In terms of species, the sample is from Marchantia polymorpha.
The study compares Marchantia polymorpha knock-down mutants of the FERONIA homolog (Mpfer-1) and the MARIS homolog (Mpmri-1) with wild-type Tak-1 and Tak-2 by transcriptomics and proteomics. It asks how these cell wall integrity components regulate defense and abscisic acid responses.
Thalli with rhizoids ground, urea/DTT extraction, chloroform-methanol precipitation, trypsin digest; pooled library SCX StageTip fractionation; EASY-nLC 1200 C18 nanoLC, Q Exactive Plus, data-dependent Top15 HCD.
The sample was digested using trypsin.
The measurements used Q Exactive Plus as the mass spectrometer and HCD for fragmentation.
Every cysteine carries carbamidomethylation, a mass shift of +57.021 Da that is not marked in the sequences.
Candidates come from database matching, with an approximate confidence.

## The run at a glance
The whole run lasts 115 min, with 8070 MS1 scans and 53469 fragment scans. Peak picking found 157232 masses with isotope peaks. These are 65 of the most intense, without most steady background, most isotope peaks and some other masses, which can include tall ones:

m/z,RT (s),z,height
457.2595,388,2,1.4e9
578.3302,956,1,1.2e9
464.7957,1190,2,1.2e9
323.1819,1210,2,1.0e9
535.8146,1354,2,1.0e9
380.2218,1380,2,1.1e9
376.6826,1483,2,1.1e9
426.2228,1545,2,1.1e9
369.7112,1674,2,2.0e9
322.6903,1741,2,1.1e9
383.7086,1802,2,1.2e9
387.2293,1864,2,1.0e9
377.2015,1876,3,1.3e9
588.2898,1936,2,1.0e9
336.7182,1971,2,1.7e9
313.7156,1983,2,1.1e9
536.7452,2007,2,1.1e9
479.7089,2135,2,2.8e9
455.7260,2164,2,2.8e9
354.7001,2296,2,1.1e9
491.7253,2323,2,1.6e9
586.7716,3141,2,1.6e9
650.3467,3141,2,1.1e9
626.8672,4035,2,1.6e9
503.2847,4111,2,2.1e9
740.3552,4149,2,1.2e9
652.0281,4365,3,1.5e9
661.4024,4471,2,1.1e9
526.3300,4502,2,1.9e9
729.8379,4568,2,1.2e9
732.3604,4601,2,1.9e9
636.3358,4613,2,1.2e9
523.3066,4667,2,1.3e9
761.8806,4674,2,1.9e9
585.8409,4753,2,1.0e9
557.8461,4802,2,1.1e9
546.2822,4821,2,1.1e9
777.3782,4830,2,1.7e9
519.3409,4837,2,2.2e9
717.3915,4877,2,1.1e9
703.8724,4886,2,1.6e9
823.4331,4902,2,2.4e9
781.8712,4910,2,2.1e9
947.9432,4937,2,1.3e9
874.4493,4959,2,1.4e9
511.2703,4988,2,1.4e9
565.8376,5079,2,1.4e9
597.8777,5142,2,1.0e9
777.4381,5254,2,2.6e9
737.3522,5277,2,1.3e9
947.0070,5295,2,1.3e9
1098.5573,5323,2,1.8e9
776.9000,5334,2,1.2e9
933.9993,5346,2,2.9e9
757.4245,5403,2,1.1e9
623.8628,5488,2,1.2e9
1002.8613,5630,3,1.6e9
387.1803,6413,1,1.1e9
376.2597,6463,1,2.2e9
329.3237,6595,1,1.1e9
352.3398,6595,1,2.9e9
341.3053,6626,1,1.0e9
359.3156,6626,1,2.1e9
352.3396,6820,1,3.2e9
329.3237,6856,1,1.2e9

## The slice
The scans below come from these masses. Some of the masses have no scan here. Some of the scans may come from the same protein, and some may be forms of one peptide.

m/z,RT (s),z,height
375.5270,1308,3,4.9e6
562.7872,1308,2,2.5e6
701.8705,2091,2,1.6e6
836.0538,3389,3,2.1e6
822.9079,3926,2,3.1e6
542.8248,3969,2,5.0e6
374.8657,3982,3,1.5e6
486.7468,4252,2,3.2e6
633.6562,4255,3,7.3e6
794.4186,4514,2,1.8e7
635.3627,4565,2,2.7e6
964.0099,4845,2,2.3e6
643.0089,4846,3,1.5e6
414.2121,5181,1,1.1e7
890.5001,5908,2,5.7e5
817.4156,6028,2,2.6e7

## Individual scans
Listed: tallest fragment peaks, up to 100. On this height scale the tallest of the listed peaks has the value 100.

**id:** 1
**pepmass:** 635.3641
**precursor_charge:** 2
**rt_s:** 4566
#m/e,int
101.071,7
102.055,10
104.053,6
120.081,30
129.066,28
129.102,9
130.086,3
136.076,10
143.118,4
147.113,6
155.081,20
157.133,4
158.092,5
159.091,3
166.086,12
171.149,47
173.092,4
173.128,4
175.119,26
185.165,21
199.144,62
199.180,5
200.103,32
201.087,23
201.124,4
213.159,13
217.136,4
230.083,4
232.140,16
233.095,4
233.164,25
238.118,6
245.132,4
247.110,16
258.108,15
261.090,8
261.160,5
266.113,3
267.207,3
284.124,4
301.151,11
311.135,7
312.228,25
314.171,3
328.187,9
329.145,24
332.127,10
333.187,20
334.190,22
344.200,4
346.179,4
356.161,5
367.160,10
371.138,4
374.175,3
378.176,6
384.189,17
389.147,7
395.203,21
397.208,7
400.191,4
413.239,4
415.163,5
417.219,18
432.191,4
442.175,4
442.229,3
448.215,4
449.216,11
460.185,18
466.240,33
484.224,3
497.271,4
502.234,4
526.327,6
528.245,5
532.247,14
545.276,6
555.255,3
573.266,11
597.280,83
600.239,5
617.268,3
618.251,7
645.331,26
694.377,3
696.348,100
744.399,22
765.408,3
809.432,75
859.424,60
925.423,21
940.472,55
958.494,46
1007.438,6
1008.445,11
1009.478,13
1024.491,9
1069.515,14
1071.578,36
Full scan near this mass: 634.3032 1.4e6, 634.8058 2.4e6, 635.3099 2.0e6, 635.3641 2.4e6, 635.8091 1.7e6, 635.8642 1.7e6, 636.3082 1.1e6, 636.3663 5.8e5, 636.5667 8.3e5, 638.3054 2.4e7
Ions assigned:
| m/z | ion |
|---|---|
| 175.12 | y1 +R |
| 417.22 | y3 +QN |
| 532.25 | y4 +D |
| 645.33 | y5 +I |
| 744.40 | y6 +V |
| 859.42 | y7 +D |
| 958.49 | y8 +V |
| 1071.58 | y9 +I |
| 199.14 | b2 +VV |
| 312.23 | b3 +I |
| 526.33 | b5 +VD |
| 158.09 | y1-NH3 |
| 400.19 | y3-NH3 |
| 171.15 | a2 |
| 314.17 | int(VDV) |
| 328.19 | int(IVD) |
| 101.07 | imm. Q |
Suggested sequence: VVIVDVIDQNR
How sure: 99%
Protein: Large ribosomal subunit protein eL14 domain-containing protein (AXG93_1333s1040, A0A176WRL1)

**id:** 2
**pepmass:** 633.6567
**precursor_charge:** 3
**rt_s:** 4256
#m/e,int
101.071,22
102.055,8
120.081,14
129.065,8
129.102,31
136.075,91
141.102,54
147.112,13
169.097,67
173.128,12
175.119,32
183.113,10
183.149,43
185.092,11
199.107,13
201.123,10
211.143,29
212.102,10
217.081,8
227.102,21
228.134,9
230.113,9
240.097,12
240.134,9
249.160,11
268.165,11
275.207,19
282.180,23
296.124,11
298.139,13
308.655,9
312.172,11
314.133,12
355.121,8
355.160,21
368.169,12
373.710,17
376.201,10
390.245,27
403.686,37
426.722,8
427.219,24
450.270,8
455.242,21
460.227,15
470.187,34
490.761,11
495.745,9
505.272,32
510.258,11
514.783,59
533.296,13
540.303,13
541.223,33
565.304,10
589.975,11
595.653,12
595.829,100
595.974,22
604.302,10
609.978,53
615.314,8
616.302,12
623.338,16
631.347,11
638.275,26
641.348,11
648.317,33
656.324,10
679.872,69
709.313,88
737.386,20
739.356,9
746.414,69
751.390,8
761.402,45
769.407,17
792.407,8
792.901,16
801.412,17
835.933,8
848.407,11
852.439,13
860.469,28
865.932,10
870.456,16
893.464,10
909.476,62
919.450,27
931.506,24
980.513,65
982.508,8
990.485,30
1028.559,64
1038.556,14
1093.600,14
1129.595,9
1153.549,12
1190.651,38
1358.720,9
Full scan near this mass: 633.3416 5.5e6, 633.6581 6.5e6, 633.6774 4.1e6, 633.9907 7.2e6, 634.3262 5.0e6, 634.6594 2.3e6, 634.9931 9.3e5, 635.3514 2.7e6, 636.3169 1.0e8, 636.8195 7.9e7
Ions assigned:
| m/z | ion |
|---|---|
| 175.12 | y1 +R |
| 390.25 | y3 +SK |
| 505.27 | y4 +D |
| 746.41 | y6 +LQ |
| 373.71 | y6 2+ |
| 909.48 | y7 +Y |
| 455.24 | y7 2+ |
| 980.51 | y8 +A |
| 490.76 | y8 2+ |
| 1093.60 | y9 +L |
| 1190.65 | y10 +P |
| 595.83 | y10 2+ |
| 631.35 | y11 2+ +A |
| 679.87 | y12 2+ +P |
| 737.39 | y13 2+ +D |
| 801.41 | y14 2+ +Q |
| 865.93 | y15 2+ +E |
| 609.98 | y16 3+ +P |
| 169.10 | b2 +AP |
| 298.14 | b3 +E |
| 541.22 | b5 +QD |
| 638.28 | b6 +P |
| 709.31 | b7 +A |
| 919.45 | b9 +PL |
| 990.49 | b10 +A |
| 1153.55 | b11 +Y |
| 615.31 | y5-H2O |
| 616.30 | y5-NH3 |
| 308.66 | y5-NH3 2+ |
| 792.41 | y14-H2O 2+ |
| 792.90 | y14-NH3 2+ |
| 141.10 | a2 |
| 199.11 | int(PE-CO) |
| 227.10 | int(PE) |
| 282.18 | int(APL) |
| 355.16 | int(PEQ) |
| 450.27 | int(PAPLA) |
| 470.19 | int(PEQD) |
| 101.07 | imm. Q |
| 102.06 | imm. E |
| 136.08 | imm. Y |
Suggested sequence: APEQDPAPLAYLQDSKR
How sure: 75%
Close rivals: PAEQDPAPLAYLQDSKR [25%]
Two adjacent residues could be the other way round.
Protein: Fumarylacetoacetase (Mp_3g04940, A0AAF6AXJ0), if the peptide is right
Probably co-isolated: LPSELTQTPAVLDEEKK, 3+, precursor 633.34. Ions: y1 147.11, b2 211.14, y2 275.21, b4 427.22, b5 540.30, b6 641.35, y5 648.32, y6 761.40, b7 769.41, y7 860.47, b8 870.46, y8 931.51, y9 1028.56, y12 1358.72

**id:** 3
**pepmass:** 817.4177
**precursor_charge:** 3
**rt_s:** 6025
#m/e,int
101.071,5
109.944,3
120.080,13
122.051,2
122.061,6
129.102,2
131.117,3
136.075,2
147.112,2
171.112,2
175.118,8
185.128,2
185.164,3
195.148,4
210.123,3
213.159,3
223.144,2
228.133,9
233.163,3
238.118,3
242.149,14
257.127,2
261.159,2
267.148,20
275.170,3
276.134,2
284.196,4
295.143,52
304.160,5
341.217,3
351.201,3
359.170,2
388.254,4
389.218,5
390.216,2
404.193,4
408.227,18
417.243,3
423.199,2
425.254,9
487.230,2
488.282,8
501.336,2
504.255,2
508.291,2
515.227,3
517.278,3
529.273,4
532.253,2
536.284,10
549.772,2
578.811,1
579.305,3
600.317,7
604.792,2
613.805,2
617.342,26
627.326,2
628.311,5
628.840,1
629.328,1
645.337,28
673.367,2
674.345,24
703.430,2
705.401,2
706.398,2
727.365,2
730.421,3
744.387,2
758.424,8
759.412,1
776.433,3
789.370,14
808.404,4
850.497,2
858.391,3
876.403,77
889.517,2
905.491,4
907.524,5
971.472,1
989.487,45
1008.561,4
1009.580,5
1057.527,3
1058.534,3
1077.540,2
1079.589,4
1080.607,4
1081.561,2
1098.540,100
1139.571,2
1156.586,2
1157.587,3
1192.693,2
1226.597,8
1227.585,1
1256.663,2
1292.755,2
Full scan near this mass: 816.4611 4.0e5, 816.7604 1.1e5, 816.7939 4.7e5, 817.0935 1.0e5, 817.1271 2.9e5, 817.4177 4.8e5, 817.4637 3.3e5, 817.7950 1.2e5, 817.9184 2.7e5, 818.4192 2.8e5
Ions assigned: none made
Suggested sequence: no confident match
Part of the spectrum fits: INIFNAAQQGVVIATGFTTIIQK, 3+, precursor 816.46. Ions: y1 147.11, b2 228.13, y2 275.17, b3 341.22, y3 388.25, y4 501.34, b6 673.37, y6 703.43, y7 850.50, y8 907.52, y11 1192.69

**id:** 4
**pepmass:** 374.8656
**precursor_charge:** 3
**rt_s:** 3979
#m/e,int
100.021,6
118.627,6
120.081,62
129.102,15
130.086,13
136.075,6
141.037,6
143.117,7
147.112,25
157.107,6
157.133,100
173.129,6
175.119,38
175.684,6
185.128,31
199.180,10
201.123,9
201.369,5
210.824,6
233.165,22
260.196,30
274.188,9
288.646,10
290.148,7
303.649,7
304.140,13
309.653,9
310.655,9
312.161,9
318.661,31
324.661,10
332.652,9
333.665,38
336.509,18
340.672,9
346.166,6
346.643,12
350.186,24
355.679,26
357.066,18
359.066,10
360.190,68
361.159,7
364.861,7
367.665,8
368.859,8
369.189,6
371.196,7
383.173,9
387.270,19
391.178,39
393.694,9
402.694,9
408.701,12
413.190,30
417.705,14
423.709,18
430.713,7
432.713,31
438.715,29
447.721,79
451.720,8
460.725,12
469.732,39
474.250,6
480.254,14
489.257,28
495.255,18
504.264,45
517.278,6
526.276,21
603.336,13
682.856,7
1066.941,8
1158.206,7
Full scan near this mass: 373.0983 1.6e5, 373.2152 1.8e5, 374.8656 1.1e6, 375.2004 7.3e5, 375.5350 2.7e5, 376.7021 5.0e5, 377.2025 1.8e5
Ions assigned: none made
Suggested sequence: no reliable match

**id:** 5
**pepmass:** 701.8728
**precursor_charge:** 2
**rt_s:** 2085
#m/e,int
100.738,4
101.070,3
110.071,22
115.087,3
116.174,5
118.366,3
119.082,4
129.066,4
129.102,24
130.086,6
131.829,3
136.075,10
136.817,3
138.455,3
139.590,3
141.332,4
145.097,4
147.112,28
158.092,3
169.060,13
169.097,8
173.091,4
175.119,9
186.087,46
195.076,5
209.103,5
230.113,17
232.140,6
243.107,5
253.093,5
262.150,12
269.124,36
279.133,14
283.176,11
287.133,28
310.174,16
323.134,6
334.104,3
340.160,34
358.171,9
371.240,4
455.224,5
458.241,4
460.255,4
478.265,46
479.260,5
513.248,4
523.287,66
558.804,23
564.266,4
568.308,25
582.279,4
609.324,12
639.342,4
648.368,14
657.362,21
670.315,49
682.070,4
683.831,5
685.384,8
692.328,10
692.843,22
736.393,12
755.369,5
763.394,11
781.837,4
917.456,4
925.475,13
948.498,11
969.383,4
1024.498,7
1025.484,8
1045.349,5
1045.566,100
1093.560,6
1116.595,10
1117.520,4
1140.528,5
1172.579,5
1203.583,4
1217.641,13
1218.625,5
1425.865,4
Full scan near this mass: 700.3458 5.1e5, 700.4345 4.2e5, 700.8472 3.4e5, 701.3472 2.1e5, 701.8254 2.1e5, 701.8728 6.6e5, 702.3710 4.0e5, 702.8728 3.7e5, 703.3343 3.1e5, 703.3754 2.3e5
Ions assigned:
| m/z | ion |
|---|---|
| 147.11 | y1 +K |
| 310.17 | y2 +Y |
| 478.27 | y4 +PA |
| 648.37 | y6 +GL |
| 763.39 | y7 +D |
| 948.50 | y9 +GK |
| 1045.57 | y10 +P |
| 523.29 | y10 2+ |
| 1116.60 | y11 +A |
| 558.80 | y11 2+ |
| 1217.64 | y12 +T |
| 609.32 | y12 2+ |
| 186.09 | b2 +GQ |
| 287.13 | b3 +T |
| 358.17 | b4 +A |
| 455.22 | b5 +P |
| 755.37 | b8 +GKD |
| 925.48 | b10 +GL |
| 1093.56 | b12 +PA |
| 129.10 | y1-H2O |
| 130.09 | y1-NH3 |
| 460.26 | y4-H2O |
| 169.06 | b2-NH3 |
| 269.12 | b3-H2O |
| 340.16 | b4-H2O |
| 158.09 | a2 |
| 145.10 | int(TA-CO) |
| 169.10 | int(AP) |
| 173.09 | int(TA) |
| 230.11 | int(QT) |
| 283.18 | int(PGK) |
| 568.31 | int(PGKDGL) |
| 101.07 | imm. Q |
| 136.08 | imm. Y |
Suggested sequence: GQTAPGKDGLPAYK
How sure: 99%
Protein: Fumarylacetoacetase (Mp_3g04940, A0AAF6AXJ0)

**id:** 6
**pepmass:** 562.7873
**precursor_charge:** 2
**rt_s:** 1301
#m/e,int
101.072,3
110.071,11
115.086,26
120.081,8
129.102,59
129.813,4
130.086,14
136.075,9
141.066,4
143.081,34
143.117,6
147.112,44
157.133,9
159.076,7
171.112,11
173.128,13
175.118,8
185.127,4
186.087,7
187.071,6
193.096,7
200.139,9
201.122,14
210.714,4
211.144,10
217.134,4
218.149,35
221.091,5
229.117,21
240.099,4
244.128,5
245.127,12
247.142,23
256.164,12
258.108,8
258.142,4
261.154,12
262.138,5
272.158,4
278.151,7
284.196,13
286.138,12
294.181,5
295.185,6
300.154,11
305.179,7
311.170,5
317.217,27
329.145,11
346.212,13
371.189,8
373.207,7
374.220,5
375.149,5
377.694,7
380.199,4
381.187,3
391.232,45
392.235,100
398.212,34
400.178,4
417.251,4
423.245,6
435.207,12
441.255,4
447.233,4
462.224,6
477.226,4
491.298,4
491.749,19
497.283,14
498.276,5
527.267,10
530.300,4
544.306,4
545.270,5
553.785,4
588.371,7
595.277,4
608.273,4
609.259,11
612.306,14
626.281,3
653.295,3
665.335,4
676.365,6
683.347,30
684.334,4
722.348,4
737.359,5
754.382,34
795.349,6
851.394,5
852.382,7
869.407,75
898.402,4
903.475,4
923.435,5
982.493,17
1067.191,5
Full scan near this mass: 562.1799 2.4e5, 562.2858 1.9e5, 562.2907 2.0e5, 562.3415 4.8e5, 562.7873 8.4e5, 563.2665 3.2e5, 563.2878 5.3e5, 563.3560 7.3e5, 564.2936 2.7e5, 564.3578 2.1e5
Ions assigned:
| m/z | ion |
|---|---|
| 147.11 | y1 +K |
| 261.15 | y2 +N |
| 398.21 | y3 +H |
| 497.28 | y4 +V |
| 612.31 | y5 +D |
| 683.35 | y6 +A |
| 754.38 | y7 +A |
| 377.69 | y7 2+ |
| 869.41 | y8 +D |
| 435.21 | y8 2+ |
| 982.49 | y9 +I |
| 491.75 | y9 2+ |
| 527.27 | y10 2+ +A |
| 143.08 | b2 +AA |
| 256.16 | b3 +I |
| 371.19 | b4 +D |
| 129.10 | y1-H2O |
| 130.09 | y1-NH3 |
| 244.13 | y2-NH3 |
| 381.19 | y3-NH3 |
| 595.28 | y5-NH3 |
| 665.34 | y6-H2O |
| 737.36 | y7-NH3 |
| 851.39 | y8-H2O |
| 852.38 | y8-NH3 |
| 115.09 | a2 |
| 553.79 | precursor-H2O 2+ |
| 258.11 | int(DAA) |
| 286.14 | int(ADV) |
| 300.15 | int(AID) |
| 110.07 | imm. H |
Suggested sequence: AAIDAADVHNK
How sure: 99%
Protein: Large ribosomal subunit protein eL14 domain-containing protein (AXG93_1333s1040, A0A176WRL1)

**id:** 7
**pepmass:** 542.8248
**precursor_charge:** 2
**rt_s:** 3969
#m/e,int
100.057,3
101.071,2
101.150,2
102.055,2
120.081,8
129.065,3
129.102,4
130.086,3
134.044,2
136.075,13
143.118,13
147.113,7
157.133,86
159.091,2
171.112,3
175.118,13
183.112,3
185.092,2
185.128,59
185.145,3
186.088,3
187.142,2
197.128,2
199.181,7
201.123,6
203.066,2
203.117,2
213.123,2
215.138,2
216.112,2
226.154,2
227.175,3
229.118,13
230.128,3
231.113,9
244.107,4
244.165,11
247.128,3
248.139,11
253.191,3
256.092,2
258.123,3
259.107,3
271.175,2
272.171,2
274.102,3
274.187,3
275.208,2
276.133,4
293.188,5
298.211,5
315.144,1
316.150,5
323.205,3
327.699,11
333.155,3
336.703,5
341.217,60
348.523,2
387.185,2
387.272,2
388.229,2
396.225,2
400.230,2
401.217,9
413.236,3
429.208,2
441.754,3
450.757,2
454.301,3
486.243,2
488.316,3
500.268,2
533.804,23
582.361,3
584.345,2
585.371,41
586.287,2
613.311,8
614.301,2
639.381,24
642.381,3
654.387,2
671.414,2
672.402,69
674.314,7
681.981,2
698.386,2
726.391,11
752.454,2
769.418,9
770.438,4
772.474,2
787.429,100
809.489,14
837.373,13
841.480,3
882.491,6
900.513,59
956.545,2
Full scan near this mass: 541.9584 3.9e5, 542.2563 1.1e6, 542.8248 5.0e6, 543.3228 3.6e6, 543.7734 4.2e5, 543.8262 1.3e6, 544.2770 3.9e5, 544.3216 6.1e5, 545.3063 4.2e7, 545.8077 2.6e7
Ions assigned:
| m/z | ion |
|---|---|
| 175.12 | y1 +R |
| 274.19 | y2 +V |
| 387.27 | y3 +I |
| 488.32 | y4 +T |
| 585.37 | y5 +P |
| 293.19 | y5 2+ |
| 672.40 | y6 +S |
| 336.70 | y6 2+ |
| 787.43 | y7 +D |
| 900.51 | y8 +I |
| 450.76 | y8 2+ |
| 185.13 | b2 +AL |
| 298.21 | b3 +I |
| 413.24 | b4 +D |
| 500.27 | b5 +S |
| 654.39 | y6-H2O |
| 327.70 | y6-H2O 2+ |
| 769.42 | y7-H2O |
| 882.49 | y8-H2O |
| 441.75 | y8-H2O 2+ |
| 157.13 | a2 |
| 185.09 | int(SP) |
| 187.14 | int(TI-CO) |
| 197.13 | int(TI-H2O) |
| 199.18 | int(LI-CO) |
| 201.12 | int(ID-CO) |
| 203.07 | int(DS) |
| 215.14 | int(TI) |
| 227.18 | int(LI) |
| 229.12 | int(ID) |
| 316.15 | int(IDS) |
Suggested sequence: ALIDSPTIVR
How sure: 90%
Protein: Large ribosomal subunit protein eL14 domain-containing protein (AXG93_1333s1040, A0A176WRL1)
Probably co-isolated: QFGIGGALPPK, 2+, precursor 542.81. Ions: y1 147.11, y2 244.17, b2 276.13, b3 333.16, y3 341.22, y4 454.30, y6 582.36, y7 639.38, y9 809.49

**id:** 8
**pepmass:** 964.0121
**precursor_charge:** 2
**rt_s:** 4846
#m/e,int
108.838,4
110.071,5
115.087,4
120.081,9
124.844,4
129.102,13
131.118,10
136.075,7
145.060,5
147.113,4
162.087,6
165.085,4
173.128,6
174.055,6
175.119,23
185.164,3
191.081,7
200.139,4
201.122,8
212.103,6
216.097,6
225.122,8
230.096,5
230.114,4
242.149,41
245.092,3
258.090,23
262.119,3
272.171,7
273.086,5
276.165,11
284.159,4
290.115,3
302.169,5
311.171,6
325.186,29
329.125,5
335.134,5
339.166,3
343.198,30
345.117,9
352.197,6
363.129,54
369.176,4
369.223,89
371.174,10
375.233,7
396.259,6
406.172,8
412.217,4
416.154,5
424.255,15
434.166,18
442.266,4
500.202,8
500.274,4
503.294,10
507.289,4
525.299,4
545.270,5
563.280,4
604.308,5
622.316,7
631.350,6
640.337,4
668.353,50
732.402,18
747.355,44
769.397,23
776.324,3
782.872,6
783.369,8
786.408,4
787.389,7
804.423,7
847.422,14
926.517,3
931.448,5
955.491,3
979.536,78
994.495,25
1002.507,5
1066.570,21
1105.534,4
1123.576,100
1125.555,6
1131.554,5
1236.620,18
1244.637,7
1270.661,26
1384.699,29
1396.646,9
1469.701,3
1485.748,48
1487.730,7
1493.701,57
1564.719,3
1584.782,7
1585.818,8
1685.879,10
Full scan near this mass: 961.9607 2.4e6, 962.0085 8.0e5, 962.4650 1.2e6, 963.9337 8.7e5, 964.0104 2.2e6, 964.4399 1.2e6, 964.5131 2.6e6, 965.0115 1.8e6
Ions assigned:
| m/z | ion |
|---|---|
| 175.12 | y1 +R |
| 272.17 | y2 +P |
| 369.22 | y3 +P |
| 668.35 | y6 +PAM |
| 769.40 | y7 +T |
| 979.54 | y9 +PI |
| 1066.57 | y10 +S |
| 1270.66 | y12 +FG |
| 1384.70 | y13 +N |
| 1485.75 | y14 +T |
| 242.15 | b2 +LQ |
| 343.20 | b3 +T |
| 442.27 | b4 +V |
| 804.42 | b7 +TNF |
| 352.20 | y3-NH3 |
| 225.12 | b2-NH3 |
| 325.19 | b3-H2O |
| 424.26 | b4-H2O |
| 525.30 | b5-H2O |
| 786.41 | b7-H2O |
| 787.39 | b7-NH3 |
| 931.45 | b9-NH3 |
| 955.49 | precursor-NH3 2+ |
| 145.06 | int(GS) |
| 173.13 | int(TV-CO) |
| 201.12 | int(TV) |
| 212.10 | int(QT-H2O) |
| 216.10 | int(TN) |
| 230.11 | int(QT) |
| 262.12 | int(NF) |
| 284.16 | int(TVT-H2O) |
| 302.17 | int(TVT) |
| 406.17 | int(NFGS) |
| 120.08 | imm. F |
Suggested sequence: LQTVTNFGSPITPAMPPR
How sure: 99%
Protein: Dirigent protein (AXG93_1546s1000, A0A176WGJ8)

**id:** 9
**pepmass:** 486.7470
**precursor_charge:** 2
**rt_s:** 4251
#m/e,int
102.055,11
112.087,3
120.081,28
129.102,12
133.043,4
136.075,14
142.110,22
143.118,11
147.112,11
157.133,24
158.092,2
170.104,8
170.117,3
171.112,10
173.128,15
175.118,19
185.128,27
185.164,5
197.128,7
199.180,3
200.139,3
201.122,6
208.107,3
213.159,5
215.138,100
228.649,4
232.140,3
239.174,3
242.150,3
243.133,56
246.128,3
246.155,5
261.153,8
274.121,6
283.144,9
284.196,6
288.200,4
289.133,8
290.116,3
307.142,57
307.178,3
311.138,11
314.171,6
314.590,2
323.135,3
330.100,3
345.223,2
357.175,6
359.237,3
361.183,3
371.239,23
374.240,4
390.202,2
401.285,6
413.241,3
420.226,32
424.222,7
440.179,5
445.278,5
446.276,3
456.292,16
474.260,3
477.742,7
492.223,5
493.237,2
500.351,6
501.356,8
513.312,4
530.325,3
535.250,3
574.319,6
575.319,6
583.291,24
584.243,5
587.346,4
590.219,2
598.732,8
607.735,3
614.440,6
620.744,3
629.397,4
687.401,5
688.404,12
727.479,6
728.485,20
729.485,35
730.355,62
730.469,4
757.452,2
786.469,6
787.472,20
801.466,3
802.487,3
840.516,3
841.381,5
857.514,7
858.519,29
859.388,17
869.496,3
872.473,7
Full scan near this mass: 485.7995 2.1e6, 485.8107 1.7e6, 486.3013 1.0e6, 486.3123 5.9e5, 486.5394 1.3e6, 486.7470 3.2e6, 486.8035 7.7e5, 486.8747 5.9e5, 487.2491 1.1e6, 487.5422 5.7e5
Ions assigned:
| m/z | ion |
|---|---|
| 147.11 | y1 +K |
| 307.14 | y2 +C |
| 420.23 | y3 +L |
| 583.29 | y4 +Y |
| 730.36 | y5 +F |
| 243.13 | b2 +IE |
| 390.20 | b3 +F |
| 129.10 | y1-H2O |
| 289.13 | y2-H2O |
| 290.12 | y2-NH3 |
| 841.38 | y6-H2O |
| 535.25 | b4-H2O |
| 215.14 | a2 |
| 477.74 | precursor-H2O 2+ |
| 246.13 | int(LC-CO) |
| 274.12 | int(LC) |
| 283.14 | int(FY-CO) |
| 311.14 | int(FY) |
| 424.22 | int(FYL) |
| 440.18 | int(EFY) |
| 102.06 | imm. E |
| 120.08 | imm. F |
| 133.04 | imm. C(cam) |
| 136.08 | imm. Y |
Suggested sequence: IEFYLCK
How sure: 70%
Close rivals: LEFYLCK [30%]
I/L variants: identical fragment masses.
Protein: Dirigent protein (AXG93_1546s1000, A0A176WGJ8)
Probably co-isolated: IAVLEALNK, 2+, precursor 485.80. Ions: b2 185.13, y2 261.15, b3 284.20, y3 374.24, y4 445.28, y5 574.32, y6 687.40, y7 786.47

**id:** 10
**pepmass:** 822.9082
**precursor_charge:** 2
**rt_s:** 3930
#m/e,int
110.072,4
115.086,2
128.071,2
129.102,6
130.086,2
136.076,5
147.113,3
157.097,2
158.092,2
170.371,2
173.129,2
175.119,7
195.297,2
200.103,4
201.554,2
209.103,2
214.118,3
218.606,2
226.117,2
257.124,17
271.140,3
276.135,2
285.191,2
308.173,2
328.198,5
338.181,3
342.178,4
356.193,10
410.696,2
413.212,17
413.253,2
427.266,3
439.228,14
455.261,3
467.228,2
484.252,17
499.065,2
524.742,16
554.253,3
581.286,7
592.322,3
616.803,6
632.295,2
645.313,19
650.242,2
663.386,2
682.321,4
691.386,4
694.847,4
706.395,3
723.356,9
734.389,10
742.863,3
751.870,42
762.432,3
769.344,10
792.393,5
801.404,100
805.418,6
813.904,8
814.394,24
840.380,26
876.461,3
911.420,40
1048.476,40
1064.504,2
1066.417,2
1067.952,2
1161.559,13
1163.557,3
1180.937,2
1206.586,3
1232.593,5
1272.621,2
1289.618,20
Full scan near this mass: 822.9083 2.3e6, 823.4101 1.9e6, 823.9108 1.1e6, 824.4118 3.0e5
Ions assigned: none made
Suggested sequence: unknown

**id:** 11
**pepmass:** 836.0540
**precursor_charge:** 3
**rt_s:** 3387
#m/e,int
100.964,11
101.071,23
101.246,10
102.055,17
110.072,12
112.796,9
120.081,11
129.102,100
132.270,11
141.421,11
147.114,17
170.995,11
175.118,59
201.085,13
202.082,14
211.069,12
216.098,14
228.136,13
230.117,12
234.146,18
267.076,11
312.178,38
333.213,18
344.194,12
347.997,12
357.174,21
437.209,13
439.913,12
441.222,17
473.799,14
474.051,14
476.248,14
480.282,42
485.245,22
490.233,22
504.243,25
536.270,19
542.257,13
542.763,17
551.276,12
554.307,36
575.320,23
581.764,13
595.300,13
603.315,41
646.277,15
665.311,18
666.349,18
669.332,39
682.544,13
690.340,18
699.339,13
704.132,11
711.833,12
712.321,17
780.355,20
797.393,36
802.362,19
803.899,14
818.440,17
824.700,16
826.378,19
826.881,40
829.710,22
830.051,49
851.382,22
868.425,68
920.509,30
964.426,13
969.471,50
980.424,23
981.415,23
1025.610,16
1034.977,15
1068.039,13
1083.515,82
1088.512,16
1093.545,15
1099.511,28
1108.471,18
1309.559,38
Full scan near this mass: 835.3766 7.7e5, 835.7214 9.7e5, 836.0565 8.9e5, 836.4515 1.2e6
Ions assigned: none made
Suggested sequence: unassigned

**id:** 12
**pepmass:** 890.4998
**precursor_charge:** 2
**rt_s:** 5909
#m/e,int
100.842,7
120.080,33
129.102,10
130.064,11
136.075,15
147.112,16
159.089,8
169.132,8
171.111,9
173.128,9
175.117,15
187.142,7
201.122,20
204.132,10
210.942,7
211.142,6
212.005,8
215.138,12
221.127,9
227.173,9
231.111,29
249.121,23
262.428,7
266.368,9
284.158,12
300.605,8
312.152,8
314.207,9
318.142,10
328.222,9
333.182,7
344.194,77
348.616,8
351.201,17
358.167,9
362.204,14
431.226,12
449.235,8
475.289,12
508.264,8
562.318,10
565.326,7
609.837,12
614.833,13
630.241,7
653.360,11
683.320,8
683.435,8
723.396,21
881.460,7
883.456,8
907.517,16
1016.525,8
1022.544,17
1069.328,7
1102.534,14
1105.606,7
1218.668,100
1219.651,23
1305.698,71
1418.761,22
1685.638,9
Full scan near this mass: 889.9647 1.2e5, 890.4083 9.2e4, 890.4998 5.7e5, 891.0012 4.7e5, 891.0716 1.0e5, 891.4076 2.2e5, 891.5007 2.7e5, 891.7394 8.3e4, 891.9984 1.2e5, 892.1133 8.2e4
Ions assigned:
| m/z | ion |
|---|---|
| 147.11 | y1 +K |
| 204.13 | y2 +G |
| 351.20 | y3 +F |
| 565.33 | y5 +TI |
| 723.40 | y7 +GT |
| 907.52 | y9 +AL |
| 1022.54 | y10 +D |
| 1218.67 | y12 +PV |
| 609.84 | y12 2+ |
| 1305.70 | y13 +S |
| 653.36 | y13 2+ |
| 1418.76 | y14 +L |
| 249.12 | b2 +FT |
| 362.20 | b3 +L |
| 475.29 | b4 +L |
| 562.32 | b5 +S |
| 129.10 | y1-H2O |
| 231.11 | b2-H2O |
| 344.19 | b3-H2O |
| 221.13 | a2 |
| 171.11 | int(LG) |
| 173.13 | int(LS-CO) |
| 187.14 | int(TL-CO) |
| 201.12 | int(LS) |
| 215.14 | int(TL) |
| 227.17 | int(LL) |
| 284.16 | int(SPV) |
| 312.15 | int(PVD) |
| 314.21 | int(LLS) |
| 328.22 | int(TLL) |
| 120.08 | imm. F |
Suggested sequence: FTLLSPVDALGTTIFGK
How sure: 99%
Protein: Dirigent protein (AXG93_1546s1000, A0A176WGJ8)

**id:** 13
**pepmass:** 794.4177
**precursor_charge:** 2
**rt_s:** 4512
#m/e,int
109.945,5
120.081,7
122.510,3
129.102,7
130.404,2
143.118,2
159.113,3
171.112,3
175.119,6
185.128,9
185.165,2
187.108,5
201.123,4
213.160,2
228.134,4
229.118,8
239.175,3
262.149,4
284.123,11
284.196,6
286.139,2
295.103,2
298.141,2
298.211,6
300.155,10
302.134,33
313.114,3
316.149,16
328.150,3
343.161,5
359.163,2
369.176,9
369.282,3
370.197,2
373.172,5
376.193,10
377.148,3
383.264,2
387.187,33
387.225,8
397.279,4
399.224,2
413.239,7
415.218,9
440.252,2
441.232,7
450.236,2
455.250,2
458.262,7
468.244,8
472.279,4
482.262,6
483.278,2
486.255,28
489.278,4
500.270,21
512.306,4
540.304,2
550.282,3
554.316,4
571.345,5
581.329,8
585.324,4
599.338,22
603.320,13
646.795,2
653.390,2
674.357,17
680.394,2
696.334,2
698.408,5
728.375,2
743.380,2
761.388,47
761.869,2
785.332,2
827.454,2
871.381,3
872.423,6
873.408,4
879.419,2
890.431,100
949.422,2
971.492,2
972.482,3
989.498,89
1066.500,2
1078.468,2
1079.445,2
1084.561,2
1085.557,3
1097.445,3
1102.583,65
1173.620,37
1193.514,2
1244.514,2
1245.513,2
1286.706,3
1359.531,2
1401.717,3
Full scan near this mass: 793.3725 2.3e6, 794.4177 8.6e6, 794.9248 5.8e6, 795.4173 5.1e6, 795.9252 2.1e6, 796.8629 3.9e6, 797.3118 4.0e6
Ions assigned:
| m/z | ion |
|---|---|
| 175.12 | y1 +R |
| 262.15 | y2 +S |
| 376.19 | y3 +N |
| 489.28 | y4 +I |
| 603.32 | y5 +N |
| 674.36 | y6 +A |
| 761.39 | y7 +S |
| 890.43 | y8 +E |
| 989.50 | y9 +V |
| 1102.58 | y10 +L |
| 1173.62 | y11 +A |
| 1286.71 | y12 +L |
| 187.11 | b2 +VS |
| 302.13 | b3 +D |
| 415.22 | b4 +L |
| 486.26 | b5 +A |
| 599.34 | b6 +L |
| 698.41 | b7 +V |
| 827.45 | b8 +E |
| 359.16 | y3-NH3 |
| 743.38 | y7-H2O |
| 872.42 | y8-H2O |
| 873.41 | y8-NH3 |
| 971.49 | y9-H2O |
| 972.48 | y9-NH3 |
| 1085.56 | y10-NH3 |
| 284.12 | b3-H2O |
| 468.24 | b5-H2O |
| 581.33 | b6-H2O |
| 680.39 | b7-H2O |
| 159.11 | a2 |
| 387.23 | a4 |
| 458.26 | a5 |
| 571.35 | a6 |
| 185.13 | int(LA) |
| 185.17 | int(LV-CO) |
| 201.12 | int(DL-CO) |
| 213.16 | int(LV) |
| 228.13 | int(NI) |
| 229.12 | int(DL) |
| 284.20 | int(ALV) |
| 298.14 | int(SDL-H2O) |
| 298.21 | int(LAL) |
| 300.16 | int(DLA) |
| 316.15 | int(SDL) |
| 387.19 | int(SDLA) |
| 397.28 | int(LALV) |
| 413.24 | int(DLAL) |
Suggested sequence: VSDLALVESANINSR
How sure: 99%
Protein: Dirigent protein (AXG93_1546s1000, A0A176WGJ8)

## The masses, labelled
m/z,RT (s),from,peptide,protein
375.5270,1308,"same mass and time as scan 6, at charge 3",AAIDAADVHNK,Large ribosomal subunit protein eL14 domain-containing protein (A0A176WRL1)
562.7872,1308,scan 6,AAIDAADVHNK,Large ribosomal subunit protein eL14 domain-containing protein (A0A176WRL1)
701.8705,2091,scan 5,GQTAPGKDGLPAYK,Fumarylacetoacetase (A0AAF6AXJ0)
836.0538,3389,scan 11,not assigned,-
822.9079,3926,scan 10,not assigned,-
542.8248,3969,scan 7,ALIDSPTIVR,Large ribosomal subunit protein eL14 domain-containing protein (A0A176WRL1)
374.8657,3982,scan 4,not assigned,-
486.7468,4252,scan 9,IEFYLCK (I or L uncertain),Dirigent protein (A0A176WGJ8)
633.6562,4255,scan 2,APEQDPAPLAYLQDSKR (uncertain),"Fumarylacetoacetase (A0AAF6AXJ0), if the peptide is right"
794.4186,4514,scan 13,VSDLALVESANINSR,Dirigent protein (A0A176WGJ8)
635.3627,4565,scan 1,VVIVDVIDQNR,Large ribosomal subunit protein eL14 domain-containing protein (A0A176WRL1)
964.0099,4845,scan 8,LQTVTNFGSPITPAMPPR,Dirigent protein (A0A176WGJ8)
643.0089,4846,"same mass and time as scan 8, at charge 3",LQTVTNFGSPITPAMPPR,Dirigent protein (A0A176WGJ8)
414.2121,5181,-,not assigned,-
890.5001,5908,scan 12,FTLLSPVDALGTTIFGK,Dirigent protein (A0A176WGJ8)
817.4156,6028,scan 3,not assigned,-

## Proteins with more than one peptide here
- Scans 1, 6 and 7: 3 peptides of Large ribosomal subunit protein eL14 domain-containing protein (AXG93_1333s1040, A0A176WRL1). These scans cover residues 25-45 and 73-83 of its 133 residues.
- Scans 8, 9, 12 and 13: 4 peptides of Dirigent protein (AXG93_1546s1000, A0A176WGJ8). These scans cover residues 174-188, 195-212 and 267-290 of its 296 residues.